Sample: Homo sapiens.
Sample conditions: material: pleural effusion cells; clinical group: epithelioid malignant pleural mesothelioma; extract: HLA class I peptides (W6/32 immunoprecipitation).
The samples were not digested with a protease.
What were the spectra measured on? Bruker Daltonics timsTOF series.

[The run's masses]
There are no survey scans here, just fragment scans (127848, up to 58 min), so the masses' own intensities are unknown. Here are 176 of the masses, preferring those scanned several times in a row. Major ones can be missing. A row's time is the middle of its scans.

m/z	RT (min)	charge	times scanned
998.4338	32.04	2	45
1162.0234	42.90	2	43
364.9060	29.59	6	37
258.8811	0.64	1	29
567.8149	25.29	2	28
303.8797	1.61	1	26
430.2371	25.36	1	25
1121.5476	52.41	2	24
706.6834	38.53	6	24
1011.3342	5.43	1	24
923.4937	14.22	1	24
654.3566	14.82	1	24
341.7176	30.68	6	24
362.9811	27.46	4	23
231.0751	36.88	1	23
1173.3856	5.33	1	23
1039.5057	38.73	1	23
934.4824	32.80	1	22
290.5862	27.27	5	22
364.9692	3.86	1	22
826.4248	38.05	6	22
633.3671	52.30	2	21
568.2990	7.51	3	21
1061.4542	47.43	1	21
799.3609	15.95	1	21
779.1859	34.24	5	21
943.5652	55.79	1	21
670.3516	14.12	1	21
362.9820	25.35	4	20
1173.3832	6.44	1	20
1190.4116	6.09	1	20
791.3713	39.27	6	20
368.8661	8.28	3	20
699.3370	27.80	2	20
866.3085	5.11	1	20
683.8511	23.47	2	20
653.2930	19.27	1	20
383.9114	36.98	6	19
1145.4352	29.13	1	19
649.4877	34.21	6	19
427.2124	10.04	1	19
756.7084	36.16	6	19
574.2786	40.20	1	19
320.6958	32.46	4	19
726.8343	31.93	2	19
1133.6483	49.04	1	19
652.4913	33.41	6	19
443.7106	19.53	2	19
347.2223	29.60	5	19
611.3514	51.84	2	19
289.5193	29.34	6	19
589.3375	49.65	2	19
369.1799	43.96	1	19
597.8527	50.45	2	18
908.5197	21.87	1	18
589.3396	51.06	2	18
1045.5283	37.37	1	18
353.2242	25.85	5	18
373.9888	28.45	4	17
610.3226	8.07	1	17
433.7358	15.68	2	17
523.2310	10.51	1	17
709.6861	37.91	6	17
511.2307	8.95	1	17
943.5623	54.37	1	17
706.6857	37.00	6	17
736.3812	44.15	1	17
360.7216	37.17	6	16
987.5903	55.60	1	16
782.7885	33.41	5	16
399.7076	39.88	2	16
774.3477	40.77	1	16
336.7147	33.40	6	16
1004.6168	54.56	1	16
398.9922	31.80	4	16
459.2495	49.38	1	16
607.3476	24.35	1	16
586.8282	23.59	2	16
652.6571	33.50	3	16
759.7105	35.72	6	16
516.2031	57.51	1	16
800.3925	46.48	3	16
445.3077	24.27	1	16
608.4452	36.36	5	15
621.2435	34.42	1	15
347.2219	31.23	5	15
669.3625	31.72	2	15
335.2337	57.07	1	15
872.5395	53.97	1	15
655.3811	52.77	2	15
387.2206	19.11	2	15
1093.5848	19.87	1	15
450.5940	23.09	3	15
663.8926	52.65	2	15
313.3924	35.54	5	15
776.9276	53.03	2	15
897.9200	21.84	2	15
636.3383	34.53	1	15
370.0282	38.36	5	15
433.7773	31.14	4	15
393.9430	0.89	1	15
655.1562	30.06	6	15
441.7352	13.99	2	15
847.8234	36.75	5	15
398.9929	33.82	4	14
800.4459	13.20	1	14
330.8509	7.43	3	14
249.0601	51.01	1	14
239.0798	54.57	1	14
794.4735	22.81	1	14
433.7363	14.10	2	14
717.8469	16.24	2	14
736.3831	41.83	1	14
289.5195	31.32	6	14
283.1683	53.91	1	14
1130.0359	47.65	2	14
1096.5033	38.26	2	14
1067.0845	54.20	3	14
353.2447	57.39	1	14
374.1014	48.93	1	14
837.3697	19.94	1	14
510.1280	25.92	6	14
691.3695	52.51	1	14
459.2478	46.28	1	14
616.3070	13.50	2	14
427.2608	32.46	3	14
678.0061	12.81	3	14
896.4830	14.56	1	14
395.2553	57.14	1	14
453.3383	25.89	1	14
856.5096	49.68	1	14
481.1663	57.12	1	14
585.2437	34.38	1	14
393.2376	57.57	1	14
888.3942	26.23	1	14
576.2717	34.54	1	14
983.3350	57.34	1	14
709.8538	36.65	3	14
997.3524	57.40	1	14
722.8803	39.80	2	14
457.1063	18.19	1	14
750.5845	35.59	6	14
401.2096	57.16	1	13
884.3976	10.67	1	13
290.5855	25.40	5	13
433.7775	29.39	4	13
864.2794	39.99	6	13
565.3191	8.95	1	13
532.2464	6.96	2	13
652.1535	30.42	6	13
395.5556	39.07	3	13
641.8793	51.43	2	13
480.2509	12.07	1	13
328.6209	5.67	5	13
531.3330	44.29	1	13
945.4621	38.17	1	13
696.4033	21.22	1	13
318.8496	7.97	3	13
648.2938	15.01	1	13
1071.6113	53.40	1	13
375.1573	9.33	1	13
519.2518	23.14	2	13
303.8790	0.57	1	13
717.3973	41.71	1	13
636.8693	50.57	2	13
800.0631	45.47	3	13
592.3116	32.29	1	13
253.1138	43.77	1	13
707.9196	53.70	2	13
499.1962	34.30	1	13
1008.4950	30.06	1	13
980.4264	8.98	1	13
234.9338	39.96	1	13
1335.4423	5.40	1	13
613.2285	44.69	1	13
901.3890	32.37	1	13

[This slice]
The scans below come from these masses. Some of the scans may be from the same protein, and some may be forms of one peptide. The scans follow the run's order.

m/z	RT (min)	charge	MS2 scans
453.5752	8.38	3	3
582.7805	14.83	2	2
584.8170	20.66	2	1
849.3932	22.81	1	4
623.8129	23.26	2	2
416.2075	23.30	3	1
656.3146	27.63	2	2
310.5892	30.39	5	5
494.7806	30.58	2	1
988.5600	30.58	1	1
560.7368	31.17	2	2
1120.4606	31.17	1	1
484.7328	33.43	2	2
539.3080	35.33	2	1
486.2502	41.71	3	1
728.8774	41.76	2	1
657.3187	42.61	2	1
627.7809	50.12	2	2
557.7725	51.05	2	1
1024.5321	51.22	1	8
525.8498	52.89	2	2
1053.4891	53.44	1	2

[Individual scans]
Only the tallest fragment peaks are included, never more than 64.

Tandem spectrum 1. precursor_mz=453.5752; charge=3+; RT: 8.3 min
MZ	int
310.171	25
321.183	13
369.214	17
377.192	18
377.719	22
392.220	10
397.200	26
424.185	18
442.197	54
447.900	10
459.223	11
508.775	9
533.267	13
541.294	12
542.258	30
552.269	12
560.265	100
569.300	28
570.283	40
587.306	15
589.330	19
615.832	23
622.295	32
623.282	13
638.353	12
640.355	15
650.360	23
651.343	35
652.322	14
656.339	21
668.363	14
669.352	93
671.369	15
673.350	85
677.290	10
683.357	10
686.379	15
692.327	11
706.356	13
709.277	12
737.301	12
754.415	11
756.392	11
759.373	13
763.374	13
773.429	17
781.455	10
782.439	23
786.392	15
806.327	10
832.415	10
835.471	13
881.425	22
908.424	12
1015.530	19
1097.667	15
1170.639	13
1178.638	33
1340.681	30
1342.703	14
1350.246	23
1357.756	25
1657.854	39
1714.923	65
Peptide call: QSKDKVIYSKY (confidence 0.99)
Source protein: SNW domain-containing protein 1 (SNW1, Q13573)
Fragment ions: y4 560.265 | b6-NH3 669.352 | y5 673.350 | b4-NH3 442.197 | b5-NH3 570.283 | y4-H2O 542.258 | b5-H2O 569.300 | y3 397.200 | y2 310.171 | b7-NH3 782.439 | y10^2 615.832 | b10^2 589.330 | y8 1015.530 | b5 587.306 | b6 686.379 | b6-H2O 668.363 | y6-H2O 754.415 | b4 459.223 | parent-NH3^3 447.900 | b7-H2O 781.455

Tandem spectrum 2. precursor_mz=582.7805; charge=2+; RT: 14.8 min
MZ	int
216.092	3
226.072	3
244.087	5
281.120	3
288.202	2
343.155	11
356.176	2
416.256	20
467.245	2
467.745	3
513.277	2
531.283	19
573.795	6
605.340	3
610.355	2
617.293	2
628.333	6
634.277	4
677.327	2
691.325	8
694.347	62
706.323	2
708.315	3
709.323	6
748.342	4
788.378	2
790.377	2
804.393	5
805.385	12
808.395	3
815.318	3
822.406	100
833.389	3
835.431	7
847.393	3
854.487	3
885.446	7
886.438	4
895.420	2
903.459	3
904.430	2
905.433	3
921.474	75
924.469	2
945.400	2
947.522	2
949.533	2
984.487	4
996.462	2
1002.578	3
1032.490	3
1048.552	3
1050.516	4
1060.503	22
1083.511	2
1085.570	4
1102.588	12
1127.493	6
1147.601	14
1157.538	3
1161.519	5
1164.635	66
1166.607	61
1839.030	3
Peptide call: NEVQYDQRL (confidence 0.99)
Source protein: SNW domain-containing protein 1 (SNW1, Q13573)
Fragment ions: y6 822.406 | y7 921.474 | y5 694.347 | y3 416.256 | y4 531.283 | y6-NH3 805.385 | b3 343.155 | b2 244.087 | y6-H2O 804.393 | b5 634.277 | y8 1050.516 | y7-H2O 903.459 | y8-H2O 1032.490 | a2 216.092 | y4-H2O 513.277 | y5-NH3 677.327 | y2 288.202 | y7-NH3 904.430

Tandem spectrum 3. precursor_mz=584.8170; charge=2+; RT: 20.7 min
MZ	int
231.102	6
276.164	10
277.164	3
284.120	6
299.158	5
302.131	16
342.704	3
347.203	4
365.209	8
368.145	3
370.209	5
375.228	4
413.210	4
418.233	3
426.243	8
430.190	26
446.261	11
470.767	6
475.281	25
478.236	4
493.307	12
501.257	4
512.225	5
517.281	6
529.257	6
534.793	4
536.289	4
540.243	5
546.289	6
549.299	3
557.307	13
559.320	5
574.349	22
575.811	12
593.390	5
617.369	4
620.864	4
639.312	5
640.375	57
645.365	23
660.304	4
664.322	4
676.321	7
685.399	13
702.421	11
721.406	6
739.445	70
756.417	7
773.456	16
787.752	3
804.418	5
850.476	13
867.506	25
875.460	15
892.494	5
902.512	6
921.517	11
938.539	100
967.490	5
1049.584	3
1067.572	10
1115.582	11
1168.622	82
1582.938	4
Peptide call: TEAQVFKAKF (confidence 0.99)
Source protein: Protein flightless-1 homolog (FLII, Q13045)
Fragment ions: y8 938.539 | parent 1168.622 | y6 739.445 | y5 640.375 | b4 430.190 | y7 867.506 | b3 302.131 | b8 875.460 | y7-NH3 850.476 | y4 493.307 | parent-H2O^2 575.811 | y8-NH3 921.517 | y9 1067.572 | y2-H2O 276.164 | y3 365.209 | b6 676.321 | b3-H2O 284.120 | b5 529.257 | b2 231.102 | b5-NH3 512.225 | b7 804.418 | y3-H2O 347.203 | a5 501.257 | y9-H2O 1049.584 | y2-H2O isotope 277.164

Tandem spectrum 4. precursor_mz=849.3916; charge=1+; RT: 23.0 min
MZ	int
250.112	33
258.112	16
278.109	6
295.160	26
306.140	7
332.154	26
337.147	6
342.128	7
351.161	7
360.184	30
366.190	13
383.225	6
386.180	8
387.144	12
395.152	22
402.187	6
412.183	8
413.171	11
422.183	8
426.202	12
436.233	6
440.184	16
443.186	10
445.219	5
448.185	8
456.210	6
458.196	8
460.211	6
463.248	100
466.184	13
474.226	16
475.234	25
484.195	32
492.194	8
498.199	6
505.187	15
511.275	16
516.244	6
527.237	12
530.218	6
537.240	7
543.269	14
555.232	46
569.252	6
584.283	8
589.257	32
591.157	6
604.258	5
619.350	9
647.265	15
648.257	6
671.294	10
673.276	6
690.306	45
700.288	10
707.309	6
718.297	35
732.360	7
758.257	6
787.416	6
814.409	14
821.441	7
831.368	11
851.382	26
Peptide call: AADEPAYL (confidence 0.99)
Source protein: AT-rich interactive domain-containing protein 4A (ARID4A, P29374)
Fragment ions: y4 463.248 | b6 555.232 | a7 690.306 | b7 718.297 | b5 484.195 | int(PAY) 332.154 | y2 295.160 | b5-H2O 466.184 | y3 366.190 | b4 387.144 | a6 527.237 | parent-H2O 831.368 | b7-H2O 700.288 | int(DEP) 342.128 | y6 707.309

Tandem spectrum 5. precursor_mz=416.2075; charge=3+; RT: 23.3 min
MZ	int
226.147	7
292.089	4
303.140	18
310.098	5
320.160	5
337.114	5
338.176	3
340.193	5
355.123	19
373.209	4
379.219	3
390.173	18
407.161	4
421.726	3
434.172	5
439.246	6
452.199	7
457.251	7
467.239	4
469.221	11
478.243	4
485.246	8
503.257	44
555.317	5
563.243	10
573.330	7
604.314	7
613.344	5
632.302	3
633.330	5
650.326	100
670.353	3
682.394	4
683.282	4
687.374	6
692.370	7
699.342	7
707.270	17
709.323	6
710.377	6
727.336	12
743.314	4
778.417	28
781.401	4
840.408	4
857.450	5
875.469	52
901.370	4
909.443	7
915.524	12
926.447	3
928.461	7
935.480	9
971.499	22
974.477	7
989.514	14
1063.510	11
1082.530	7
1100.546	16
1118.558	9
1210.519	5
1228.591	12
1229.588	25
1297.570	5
Peptide call: QENPKFLSHF (confidence 0.99)
Source protein: Protein flightless-1 homolog (FLII, Q13045)
Fragment ions: y5 650.326 | y7 875.469 | y4 503.257 | y6 778.417 | y8-H2O 971.499 | b3-NH3 355.123 | y2 303.140 | y3 390.173 | y9-H2O 1100.546 | y8 989.514 | b6-NH3 727.336 | b9-H2O 1063.510 | y9 1118.558 | y4-H2O 485.246 | int(PKFLS) 573.330 | b7 857.450 | int(NPK) 340.193 | b7-NH3 840.408 | int(LSH) 338.176

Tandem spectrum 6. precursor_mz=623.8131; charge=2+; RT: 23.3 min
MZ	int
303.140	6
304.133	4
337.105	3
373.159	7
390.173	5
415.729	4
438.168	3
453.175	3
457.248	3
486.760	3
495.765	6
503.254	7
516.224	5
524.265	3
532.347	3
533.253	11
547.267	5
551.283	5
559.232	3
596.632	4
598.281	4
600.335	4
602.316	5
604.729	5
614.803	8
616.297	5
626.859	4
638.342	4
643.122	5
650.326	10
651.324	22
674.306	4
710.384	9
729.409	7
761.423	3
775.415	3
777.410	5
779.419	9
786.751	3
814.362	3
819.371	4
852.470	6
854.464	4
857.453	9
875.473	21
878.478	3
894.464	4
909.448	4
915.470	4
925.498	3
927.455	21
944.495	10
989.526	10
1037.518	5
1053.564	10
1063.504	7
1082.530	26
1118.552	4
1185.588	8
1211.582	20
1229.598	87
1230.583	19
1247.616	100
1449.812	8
Same neutral mass as scan 5, at another charge and at about the same time. Shared peaks include scan 5's b7, y2, y3, y4, y5, y7, y8 and y9.
Peptide call: QENPKFLSHF (confidence 0.99)
Source protein: Protein flightless-1 homolog (FLII, Q13045)
Fragment ions: b8-NH3 927.455 | y7 875.473 | b8 944.495 | y8 989.526 | y5 650.326 | b7 857.453 | int(PKFLSH) 710.384 | parent-H2O^2 614.803 | y4 503.254 | b9-H2O 1063.504 | y2 303.140 | y9-NH3^2 551.283 | y3 390.173 | y9 1118.552 | y8-NH3^2 486.760 | y6-NH3 761.423

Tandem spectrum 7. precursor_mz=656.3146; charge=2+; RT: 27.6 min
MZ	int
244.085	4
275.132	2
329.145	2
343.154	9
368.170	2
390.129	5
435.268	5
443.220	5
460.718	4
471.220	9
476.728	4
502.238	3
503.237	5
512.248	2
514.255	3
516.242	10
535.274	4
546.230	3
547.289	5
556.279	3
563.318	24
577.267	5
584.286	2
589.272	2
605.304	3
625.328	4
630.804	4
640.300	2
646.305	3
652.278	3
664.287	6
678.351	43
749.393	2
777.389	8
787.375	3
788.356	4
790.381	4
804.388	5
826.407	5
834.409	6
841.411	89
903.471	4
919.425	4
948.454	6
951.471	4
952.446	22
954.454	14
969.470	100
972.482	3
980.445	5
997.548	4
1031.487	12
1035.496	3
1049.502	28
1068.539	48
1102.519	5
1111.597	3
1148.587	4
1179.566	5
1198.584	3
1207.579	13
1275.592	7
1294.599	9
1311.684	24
Against scan 2, this peptide measures about 147.07 Da heavier. The peaks in common include scan 2's b3. Moved by the same mass: scan 2's y2 to 435.268 (y3 here), y3 to 563.318 (y4 here), y4 to 678.351 (y5 here), y5 to 841.411 (y6 here), y6 to 969.470 (y7 here).
Peptide call: NEVQYDQRLF (confidence 0.99)
Source protein: SNW domain-containing protein 1 (SNW1, Q13573)
Fragment ions: y7 969.470 | y6 841.411 | y8 1068.539 | y5 678.351 | y4 563.318 | y7-NH3 952.446 | b3 343.154 | b4 471.220 | y9-H2O 1179.566 | y3 435.268 | a4 443.220 | y7-NH3^2 476.728 | y7-H2O 951.471

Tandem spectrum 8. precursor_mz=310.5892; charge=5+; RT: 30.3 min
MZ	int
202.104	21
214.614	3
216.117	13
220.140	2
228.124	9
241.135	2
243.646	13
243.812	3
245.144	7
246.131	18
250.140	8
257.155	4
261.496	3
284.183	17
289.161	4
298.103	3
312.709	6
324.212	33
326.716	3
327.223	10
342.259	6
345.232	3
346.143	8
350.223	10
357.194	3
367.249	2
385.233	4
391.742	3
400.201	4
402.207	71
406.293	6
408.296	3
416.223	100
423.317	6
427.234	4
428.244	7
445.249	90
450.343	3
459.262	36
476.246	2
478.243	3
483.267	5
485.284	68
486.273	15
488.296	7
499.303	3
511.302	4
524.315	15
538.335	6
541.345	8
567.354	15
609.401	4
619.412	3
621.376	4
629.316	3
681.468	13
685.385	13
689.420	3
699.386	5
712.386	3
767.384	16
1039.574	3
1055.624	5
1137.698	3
Peptide call: not identified

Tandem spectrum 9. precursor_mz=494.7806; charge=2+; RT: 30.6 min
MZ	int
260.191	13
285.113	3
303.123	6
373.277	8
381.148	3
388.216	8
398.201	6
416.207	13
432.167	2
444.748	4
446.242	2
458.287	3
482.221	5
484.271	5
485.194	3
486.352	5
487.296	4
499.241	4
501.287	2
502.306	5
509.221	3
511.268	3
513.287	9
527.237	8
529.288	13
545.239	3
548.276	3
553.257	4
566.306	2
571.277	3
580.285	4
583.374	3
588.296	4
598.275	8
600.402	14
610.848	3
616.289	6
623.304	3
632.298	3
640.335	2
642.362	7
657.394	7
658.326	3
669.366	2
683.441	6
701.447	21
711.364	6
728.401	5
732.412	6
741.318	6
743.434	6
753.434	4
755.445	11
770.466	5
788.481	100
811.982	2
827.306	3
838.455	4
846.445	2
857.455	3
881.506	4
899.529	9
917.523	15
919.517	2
Peptide call: AESTNILKL (confidence 0.99)
Source protein: Caspase-5 (CASP5, P51878)
Fragment ions: y7 788.481 | y6 701.447 | y8 917.523 | y5 600.402 | int(STNI) 416.207 | y2 260.191 | b6-H2O 598.275 | y3 373.277 | int(STN) 303.123 | y6-H2O 683.441 | b6 616.289 | b7-H2O 711.364 | y4 486.352 | y7-H2O 770.466 | a6 588.296 | int(STN-H2O) 285.113 | b5-H2O 485.194 | b8 857.455 | y5-NH3 583.374 | int(ESTN) 432.167

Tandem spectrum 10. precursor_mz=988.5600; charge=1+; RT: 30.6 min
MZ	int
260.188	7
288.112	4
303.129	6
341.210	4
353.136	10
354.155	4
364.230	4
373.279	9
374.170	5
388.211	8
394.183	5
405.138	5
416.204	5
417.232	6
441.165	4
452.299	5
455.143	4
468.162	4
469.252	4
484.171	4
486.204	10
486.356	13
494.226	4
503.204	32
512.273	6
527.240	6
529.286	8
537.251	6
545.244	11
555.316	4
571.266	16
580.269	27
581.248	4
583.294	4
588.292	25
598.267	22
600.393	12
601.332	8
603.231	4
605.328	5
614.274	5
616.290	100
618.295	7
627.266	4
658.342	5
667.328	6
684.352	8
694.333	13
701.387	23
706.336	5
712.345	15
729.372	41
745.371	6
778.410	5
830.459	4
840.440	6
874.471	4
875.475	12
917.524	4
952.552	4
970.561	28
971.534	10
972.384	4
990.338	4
Peptide call: LMEEILKL (confidence 0.75); else AESTNILKL (confidence 0.15)
Another sequence also explains some of the peaks.
Fragment ions for the leading candidate: b5 616.290 | b6 729.372 | b4 503.204 | parent-H2O 970.561 | a5 588.292 | a6 701.387 | b5-H2O 598.267 | y4 486.356 | y7 875.475 | parent-NH3 971.534 | y3 373.279 | y2 260.188 | b7-NH3 840.440 | b3 374.170

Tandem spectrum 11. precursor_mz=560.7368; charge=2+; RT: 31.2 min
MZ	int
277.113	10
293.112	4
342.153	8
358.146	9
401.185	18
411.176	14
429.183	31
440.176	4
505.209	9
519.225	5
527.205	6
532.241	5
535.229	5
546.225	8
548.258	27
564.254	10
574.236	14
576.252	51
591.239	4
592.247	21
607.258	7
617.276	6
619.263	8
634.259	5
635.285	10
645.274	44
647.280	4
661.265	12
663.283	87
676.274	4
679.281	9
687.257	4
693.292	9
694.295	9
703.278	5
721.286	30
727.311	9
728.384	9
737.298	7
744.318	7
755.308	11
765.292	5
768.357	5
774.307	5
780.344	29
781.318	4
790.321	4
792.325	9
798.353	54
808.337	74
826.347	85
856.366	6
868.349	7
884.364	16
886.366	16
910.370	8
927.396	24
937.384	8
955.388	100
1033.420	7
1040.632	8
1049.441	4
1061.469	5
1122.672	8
Peptide call: AYGHFSYEF (confidence 0.99)
Source protein: Alpha-protein kinase 1 (ALPK1, Q96QP1)
Fragment ions: b8 955.388 | b6 663.283 | b7 826.347 | b7-H2O 808.337 | a7 798.353 | b5 576.252 | b6-H2O 645.274 | b4 429.183 | a5 548.258 | a8 927.396 | a4 401.185 | y7 886.366 | b4-H2O 411.176 | a6 635.285 | y2-H2O 277.113 | int(YGH) 358.146 | int(YGHF) 505.209 | int(GHF) 342.153 | b8-H2O 937.384 | y7-H2O 868.349 | y4-H2O 527.205 | int(HFSY) 535.229 | int(YE) 293.112 | y3-H2O 440.176

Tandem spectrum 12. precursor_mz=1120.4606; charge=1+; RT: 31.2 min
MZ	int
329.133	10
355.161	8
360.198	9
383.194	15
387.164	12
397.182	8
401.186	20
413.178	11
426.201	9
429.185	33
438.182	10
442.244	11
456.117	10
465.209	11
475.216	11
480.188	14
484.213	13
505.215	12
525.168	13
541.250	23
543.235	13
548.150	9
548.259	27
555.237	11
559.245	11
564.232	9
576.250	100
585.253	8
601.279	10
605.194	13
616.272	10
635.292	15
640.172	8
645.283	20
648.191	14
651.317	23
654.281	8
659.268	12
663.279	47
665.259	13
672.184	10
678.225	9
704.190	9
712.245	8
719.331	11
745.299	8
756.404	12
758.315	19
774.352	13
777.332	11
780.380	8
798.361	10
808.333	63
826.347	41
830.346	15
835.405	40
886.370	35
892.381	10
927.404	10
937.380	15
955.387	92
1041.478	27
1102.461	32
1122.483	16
The same neutral mass as scan 11, in a different charge state and at about the same time. Recurring here: scan 11's b4, b5, b6, b7, b8 and y7.
Peptide call: AYGHFSYEF (confidence 0.99)
Source protein: Alpha-protein kinase 1 (ALPK1, Q96QP1)
Fragment ions: b5 576.250 | b8 955.387 | b7-H2O 808.333 | b6 663.279 | b7 826.347 | y7 886.370 | b4 429.185 | parent-H2O 1102.461 | a5 548.259 | a4 401.186 | b6-H2O 645.283 | b8-H2O 937.380 | a6 635.292 | int(YGHF) 505.215 | a7 798.361 | a8 927.404

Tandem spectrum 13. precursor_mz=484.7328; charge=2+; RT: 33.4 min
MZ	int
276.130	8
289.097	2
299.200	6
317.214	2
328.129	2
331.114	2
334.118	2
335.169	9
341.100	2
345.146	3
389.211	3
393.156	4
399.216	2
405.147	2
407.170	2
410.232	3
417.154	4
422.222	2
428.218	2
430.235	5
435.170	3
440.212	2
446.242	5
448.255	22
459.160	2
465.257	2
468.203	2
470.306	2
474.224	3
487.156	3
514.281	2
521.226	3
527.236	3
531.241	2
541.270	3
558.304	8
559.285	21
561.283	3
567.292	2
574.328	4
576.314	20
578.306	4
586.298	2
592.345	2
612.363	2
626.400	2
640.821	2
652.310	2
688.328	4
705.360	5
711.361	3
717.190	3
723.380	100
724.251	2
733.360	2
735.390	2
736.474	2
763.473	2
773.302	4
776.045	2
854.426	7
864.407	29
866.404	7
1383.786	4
Peptide call: NMFQIGKM (confidence 0.99)
Source protein: Activated RNA polymerase II transcriptional coactivator p15 (SUB1, P53999)
Fragment ions: y6 723.380 | y4 448.255 | y5-NH3 559.285 | y5 576.314 | y3 335.169 | int(FQ) 276.130 | y7 854.426 | int(IGK) 299.200 | int(FQIG) 446.242 | b3 393.156 | int(FQI) 389.211 | int(MFQ) 407.170

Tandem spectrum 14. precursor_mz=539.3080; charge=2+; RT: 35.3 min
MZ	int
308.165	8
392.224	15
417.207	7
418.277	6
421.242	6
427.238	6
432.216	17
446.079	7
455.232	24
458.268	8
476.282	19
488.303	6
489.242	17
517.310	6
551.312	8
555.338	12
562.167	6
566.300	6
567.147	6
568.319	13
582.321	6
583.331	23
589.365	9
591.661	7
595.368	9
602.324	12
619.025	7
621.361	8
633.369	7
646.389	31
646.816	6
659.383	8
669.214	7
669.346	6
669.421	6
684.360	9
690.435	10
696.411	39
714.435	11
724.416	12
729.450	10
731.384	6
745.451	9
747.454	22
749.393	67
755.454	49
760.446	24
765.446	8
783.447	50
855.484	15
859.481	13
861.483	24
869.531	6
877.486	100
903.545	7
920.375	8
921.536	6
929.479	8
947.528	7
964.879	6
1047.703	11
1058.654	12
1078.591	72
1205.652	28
Peptide call: SLKFLGHLY (confidence 0.99)
Source protein: CCR4-NOT transcription complex subunit 10 (CNOT10, Q9H9A5)
Fragment ions: y7 877.486 | y6 749.393 | b7 783.447 | a7 755.454 | b6 646.389 | int(FLGH) 455.232 | b4 476.282 | y4 489.242 | y3 432.216 | b7^2 392.224 | y5 602.324 | b5 589.365 | int(LGH) 308.165 | b4-H2O 458.268

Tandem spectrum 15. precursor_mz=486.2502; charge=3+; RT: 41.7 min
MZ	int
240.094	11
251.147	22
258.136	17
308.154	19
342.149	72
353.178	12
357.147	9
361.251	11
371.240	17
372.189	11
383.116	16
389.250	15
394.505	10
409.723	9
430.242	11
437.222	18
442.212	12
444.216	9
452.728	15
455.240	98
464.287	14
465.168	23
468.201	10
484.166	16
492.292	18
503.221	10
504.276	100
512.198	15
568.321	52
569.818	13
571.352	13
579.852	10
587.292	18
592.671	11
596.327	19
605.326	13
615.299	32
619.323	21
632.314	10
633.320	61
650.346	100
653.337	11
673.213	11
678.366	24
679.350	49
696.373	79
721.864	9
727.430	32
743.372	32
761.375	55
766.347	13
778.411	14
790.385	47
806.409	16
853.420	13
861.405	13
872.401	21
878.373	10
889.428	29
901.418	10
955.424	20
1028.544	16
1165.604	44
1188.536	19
Peptide call: KFIDEQQILHW (confidence 0.99)
Source protein: Mediator of RNA polymerase II transcription subunit 31 (MED31, Q9Y3C7)
Fragment ions: b4 504.276 | y3 455.240 | y5 696.373 | y2 342.149 | b5 633.320 | b6 761.375 | y4 568.321 | y5-NH3 679.350 | b6-H2O 743.372 | b5-H2O 615.299 | b7 889.428 | int(LH) 251.147 | b7-NH3 872.401 | b5-H2O^2 308.154 | int(QILH) 492.292 | y3-H2O 437.222 | b3-H2O 371.240 | b3 389.250 | a5 605.326 | a3 361.251 | b6-H2O^2 372.189

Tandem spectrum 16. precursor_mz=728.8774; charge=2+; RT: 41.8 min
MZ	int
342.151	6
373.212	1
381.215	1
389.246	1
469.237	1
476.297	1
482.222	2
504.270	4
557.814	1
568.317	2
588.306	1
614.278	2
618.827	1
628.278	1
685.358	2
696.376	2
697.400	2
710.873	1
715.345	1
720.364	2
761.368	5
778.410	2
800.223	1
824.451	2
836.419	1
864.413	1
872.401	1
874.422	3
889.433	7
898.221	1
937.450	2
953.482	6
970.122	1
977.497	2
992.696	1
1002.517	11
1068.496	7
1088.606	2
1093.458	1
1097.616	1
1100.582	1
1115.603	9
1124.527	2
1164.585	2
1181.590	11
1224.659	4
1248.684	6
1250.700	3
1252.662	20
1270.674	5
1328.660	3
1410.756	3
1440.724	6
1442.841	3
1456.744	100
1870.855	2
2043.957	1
Same neutral mass as scan 15, at another charge and at about the same time. The peaks in common include scan 15's b3, b4, b6, b7, y2, y4 and y5.
Peptide call: KFIDEQQILHW (confidence 0.99)
Source protein: Mediator of RNA polymerase II transcription subunit 31 (MED31, Q9Y3C7)
Fragment ions: parent 1456.744 | b10 1252.662 | y9 1181.590 | b8 1002.517 | b9 1115.603 | y8 1068.496 | b7 889.433 | y2 342.151 | y7 953.482 | b6 761.368 | b4 504.270 | a10 1224.659 | y10 1328.660 | parent-NH3^2 720.364 | y6 824.451 | y4 568.317 | y5 696.376 | y9-NH3 1164.585 | b9-H2O 1097.616 | b3 389.246 | b7-NH3 872.401

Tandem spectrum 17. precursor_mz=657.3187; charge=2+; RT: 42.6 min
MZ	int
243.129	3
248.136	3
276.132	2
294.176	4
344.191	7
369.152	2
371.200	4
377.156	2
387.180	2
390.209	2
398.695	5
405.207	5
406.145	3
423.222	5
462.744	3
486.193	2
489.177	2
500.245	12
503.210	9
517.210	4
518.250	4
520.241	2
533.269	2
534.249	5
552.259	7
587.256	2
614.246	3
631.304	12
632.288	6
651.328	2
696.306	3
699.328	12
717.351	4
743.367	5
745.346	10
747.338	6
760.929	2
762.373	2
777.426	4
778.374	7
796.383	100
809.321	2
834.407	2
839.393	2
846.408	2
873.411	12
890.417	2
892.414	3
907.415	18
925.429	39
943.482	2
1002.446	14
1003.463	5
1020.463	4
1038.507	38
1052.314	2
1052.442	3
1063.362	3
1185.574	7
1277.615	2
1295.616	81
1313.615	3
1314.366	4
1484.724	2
Peptide call: QFIEPFEEKF (confidence 0.99)
Source protein: CCR4-NOT transcription complex subunit 10 (CNOT10, Q9H9A5)
Fragment ions: y6 796.383 | y7 925.429 | y8 1038.507 | y7-H2O 907.415 | b8-H2O 1002.446 | b7-H2O 873.411 | b4-H2O 500.245 | y5 699.328 | int(PFEEK) 631.304 | b6-NH3 745.346 | int(EPFE) 503.210 | y4 552.259 | y9 1185.574 | y6-H2O 778.374 | y3 423.222 | y4-H2O 534.249 | y3-H2O 405.207 | b8-H2O isotope 1003.463 | y6^2 398.695 | b4 518.250 | y2 294.176 | b3-H2O 371.200 | b8 1020.463 | parent 1313.615 | a2 248.136 | int(IE) 243.129 | b6 762.373 | b2 276.132 | int(EEK) 387.180

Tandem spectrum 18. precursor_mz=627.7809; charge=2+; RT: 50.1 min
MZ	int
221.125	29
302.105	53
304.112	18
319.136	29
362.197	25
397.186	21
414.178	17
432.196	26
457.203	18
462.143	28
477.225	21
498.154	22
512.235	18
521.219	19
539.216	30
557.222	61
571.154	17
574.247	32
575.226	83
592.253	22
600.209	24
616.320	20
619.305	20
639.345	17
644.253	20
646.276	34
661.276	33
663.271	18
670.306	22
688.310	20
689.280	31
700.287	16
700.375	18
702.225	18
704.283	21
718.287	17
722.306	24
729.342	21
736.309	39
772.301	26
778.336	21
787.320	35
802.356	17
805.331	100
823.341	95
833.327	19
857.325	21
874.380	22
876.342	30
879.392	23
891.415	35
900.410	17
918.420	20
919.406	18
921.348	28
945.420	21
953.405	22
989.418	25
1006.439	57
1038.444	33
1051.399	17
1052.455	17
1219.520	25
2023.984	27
Peptide call: TFLDDSGSLNW (confidence 0.99)
Source protein: Protein flightless-1 homolog (FLII, Q13045)
Fragment ions: b8-H2O 805.331 | b8 823.341 | y9 1006.439 | y2-NH3 302.105 | b7 736.309 | y6-NH3 646.276 | b6-H2O 661.276 | b5-H2O 574.247 | y8-NH3 876.342 | a2 221.125 | y2 319.136 | b3 362.197 | y9-NH3 989.418 | b5 592.253 | b4 477.225 | y7 778.336 | b9-H2O 918.420 | b7-H2O 718.287

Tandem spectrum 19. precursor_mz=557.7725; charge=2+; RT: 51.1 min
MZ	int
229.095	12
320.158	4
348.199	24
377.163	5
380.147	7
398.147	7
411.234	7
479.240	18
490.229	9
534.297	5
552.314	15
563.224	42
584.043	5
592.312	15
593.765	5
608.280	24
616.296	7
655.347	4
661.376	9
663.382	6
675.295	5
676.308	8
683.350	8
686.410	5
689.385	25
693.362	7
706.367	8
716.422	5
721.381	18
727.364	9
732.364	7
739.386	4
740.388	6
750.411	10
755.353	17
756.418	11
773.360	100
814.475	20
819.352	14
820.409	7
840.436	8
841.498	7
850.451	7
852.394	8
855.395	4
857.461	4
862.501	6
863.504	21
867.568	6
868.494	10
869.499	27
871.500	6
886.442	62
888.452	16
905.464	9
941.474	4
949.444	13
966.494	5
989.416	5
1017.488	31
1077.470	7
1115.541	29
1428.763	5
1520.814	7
Peptide call: PMLPIHMEF (confidence 0.99)
Source protein: Extracellular sulfatase Sulf-1 (SULF1, Q8IWU6)
Fragment ions: y6 773.360 | y7 886.442 | y4 563.224 | y8 1017.488 | b6 689.385 | int(PIH) 348.199 | int(PIHME) 608.280 | int(PIHM) 479.240 | y6-H2O 755.353 | b5 552.314 | b8 949.444 | b2 229.095 | a6 661.376 | y5 676.308 | b7 820.409 | int(HME) 398.147 | b5-H2O 534.297

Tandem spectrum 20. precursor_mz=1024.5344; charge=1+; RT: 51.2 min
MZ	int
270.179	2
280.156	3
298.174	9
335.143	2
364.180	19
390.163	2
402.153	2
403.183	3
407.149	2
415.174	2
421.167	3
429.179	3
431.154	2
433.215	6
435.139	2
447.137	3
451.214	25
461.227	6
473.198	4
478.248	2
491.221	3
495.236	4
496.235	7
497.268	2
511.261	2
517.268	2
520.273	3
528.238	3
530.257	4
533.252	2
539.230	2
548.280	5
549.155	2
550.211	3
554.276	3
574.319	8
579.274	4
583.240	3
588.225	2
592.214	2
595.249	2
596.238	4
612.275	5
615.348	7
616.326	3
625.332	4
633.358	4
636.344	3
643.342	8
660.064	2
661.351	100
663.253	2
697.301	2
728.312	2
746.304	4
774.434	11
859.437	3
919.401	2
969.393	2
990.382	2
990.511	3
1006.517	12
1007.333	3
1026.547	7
Peptide call: SYLPISPTF (confidence 0.99)
Source protein: Solute carrier family 23 member 2 (SLC23A2, Q9UGH3)
Fragment ions: b6 661.351 | y4 451.214 | b3 364.180 | parent-H2O 1006.517 | y7 774.434 | int(PIS) 298.174 | b6-H2O 643.342 | b5 574.319 | b4 461.227 | a6 633.358 | b8 859.437

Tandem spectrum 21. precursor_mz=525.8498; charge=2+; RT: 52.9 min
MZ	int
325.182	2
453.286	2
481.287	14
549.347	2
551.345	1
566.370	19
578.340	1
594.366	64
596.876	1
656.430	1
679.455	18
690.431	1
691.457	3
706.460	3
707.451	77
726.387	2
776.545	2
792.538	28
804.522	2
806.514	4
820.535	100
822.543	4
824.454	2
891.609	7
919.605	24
Peptide call: IRPNIILVL (confidence 0.99)
Source protein: Extracellular sulfatase Sulf-1 (SULF1, Q8IWU6) (or a close relative)
Fragment ions: b7 820.535 | b6 707.451 | b5 594.366 | a7 792.538 | b8 919.605 | a5 566.370 | a6 679.455 | b4 481.287 | a8 891.609 | int(PNI) 325.182 | a4 453.286 | int(PNIIL) 551.345 | b6-NH3 690.431

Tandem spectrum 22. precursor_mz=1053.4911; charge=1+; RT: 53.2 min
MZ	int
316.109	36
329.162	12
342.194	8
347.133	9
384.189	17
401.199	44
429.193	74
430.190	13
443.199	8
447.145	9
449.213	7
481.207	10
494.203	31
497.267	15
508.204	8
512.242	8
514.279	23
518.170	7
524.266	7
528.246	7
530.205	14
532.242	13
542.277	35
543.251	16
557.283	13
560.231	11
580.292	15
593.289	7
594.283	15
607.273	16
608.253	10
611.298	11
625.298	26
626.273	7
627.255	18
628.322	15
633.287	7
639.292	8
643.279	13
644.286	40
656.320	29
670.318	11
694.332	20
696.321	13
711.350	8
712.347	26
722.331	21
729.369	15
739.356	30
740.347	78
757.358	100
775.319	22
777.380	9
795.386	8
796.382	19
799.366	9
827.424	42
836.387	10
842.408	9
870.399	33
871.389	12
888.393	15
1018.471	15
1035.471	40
Peptide call: AEDILNTMF (confidence 0.99)
Source protein: Protein flightless-1 homolog (FLII, Q13045)
Fragment ions: b7 757.358 | b7-NH3 740.347 | b4 429.193 | a4 401.199 | parent-H2O 1035.471 | b3 316.109 | b5 542.277 | b8-H2O 870.399 | y4-H2O 494.203 | b7-H2O 739.356 | b6 656.320 | y5 625.298 | a5 514.279 | y5-H2O 607.273 | a6 628.322 | b8 888.393 | a7 729.369 | b4 isotope 430.190 | b8-NH3 871.389 | y5-NH3 608.253 | y7-NH3 836.387 | int(NTM) 347.133 | int(DIL) 342.194 | b6-NH3 639.292 | b5-H2O 524.266

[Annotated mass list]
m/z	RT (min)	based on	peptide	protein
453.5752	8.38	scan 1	QSKDKVIYSKY	SNW1
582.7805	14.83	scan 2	NEVQYDQRL	SNW1
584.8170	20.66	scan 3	TEAQVFKAKF	FLII
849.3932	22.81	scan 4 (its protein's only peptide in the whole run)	AADEPAYL	ARID4A (rests on one peptide)
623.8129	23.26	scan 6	QENPKFLSHF	FLII
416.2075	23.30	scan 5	QENPKFLSHF	FLII
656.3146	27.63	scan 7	NEVQYDQRLF	SNW1
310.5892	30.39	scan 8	unknown	-
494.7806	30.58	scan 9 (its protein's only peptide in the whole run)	AESTNILKL	CASP5 (rests on one peptide)
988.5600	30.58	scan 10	LMEEILKL (uncertain)	-
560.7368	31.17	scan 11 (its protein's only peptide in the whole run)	AYGHFSYEF	ALPK1 (rests on one peptide)
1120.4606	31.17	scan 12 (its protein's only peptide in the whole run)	AYGHFSYEF	ALPK1 (rests on one peptide)
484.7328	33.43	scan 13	NMFQIGKM	SUB1
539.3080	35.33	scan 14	SLKFLGHLY	CNOT10
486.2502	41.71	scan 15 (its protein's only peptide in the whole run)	KFIDEQQILHW	MED31 (rests on one peptide)
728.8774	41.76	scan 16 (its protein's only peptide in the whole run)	KFIDEQQILHW	MED31 (rests on one peptide)
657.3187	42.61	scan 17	QFIEPFEEKF	CNOT10
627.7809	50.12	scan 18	TFLDDSGSLNW	FLII
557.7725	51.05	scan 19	PMLPIHMEF	SULF1
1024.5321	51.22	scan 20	SYLPISPTF	SLC23A2
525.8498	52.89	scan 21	IRPNIILVL	SULF1 (or a close relative)
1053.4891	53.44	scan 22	AEDILNTMF	FLII

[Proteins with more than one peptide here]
- Scans 1, 2 and 7: 3 peptides of SNW domain-containing protein 1 (SNW1, Q13573). These scans cover residues 106-116 and 403-412 of its 536 residues.
- Scans 3, 5, 6, 18 and 22: 4 peptides of Protein flightless-1 homolog (FLII, Q13045). These scans cover residues 533-543, 826-835, 1025-1034 and 1117-1125 of its 1269 residues.
- Scans 14 and 17: 2 peptides of CCR4-NOT transcription complex subunit 10 (CNOT10, Q9H9A5). These scans cover residues 138-147 and 568-576 of its 744 residues.
- Scans 19 and 21: 2 peptides of Extracellular sulfatase Sulf-1 (SULF1, Q8IWU6). These scans cover residues 41-49 and 266-274 of its 871 residues. 1 of the peptides could also come from a close relative.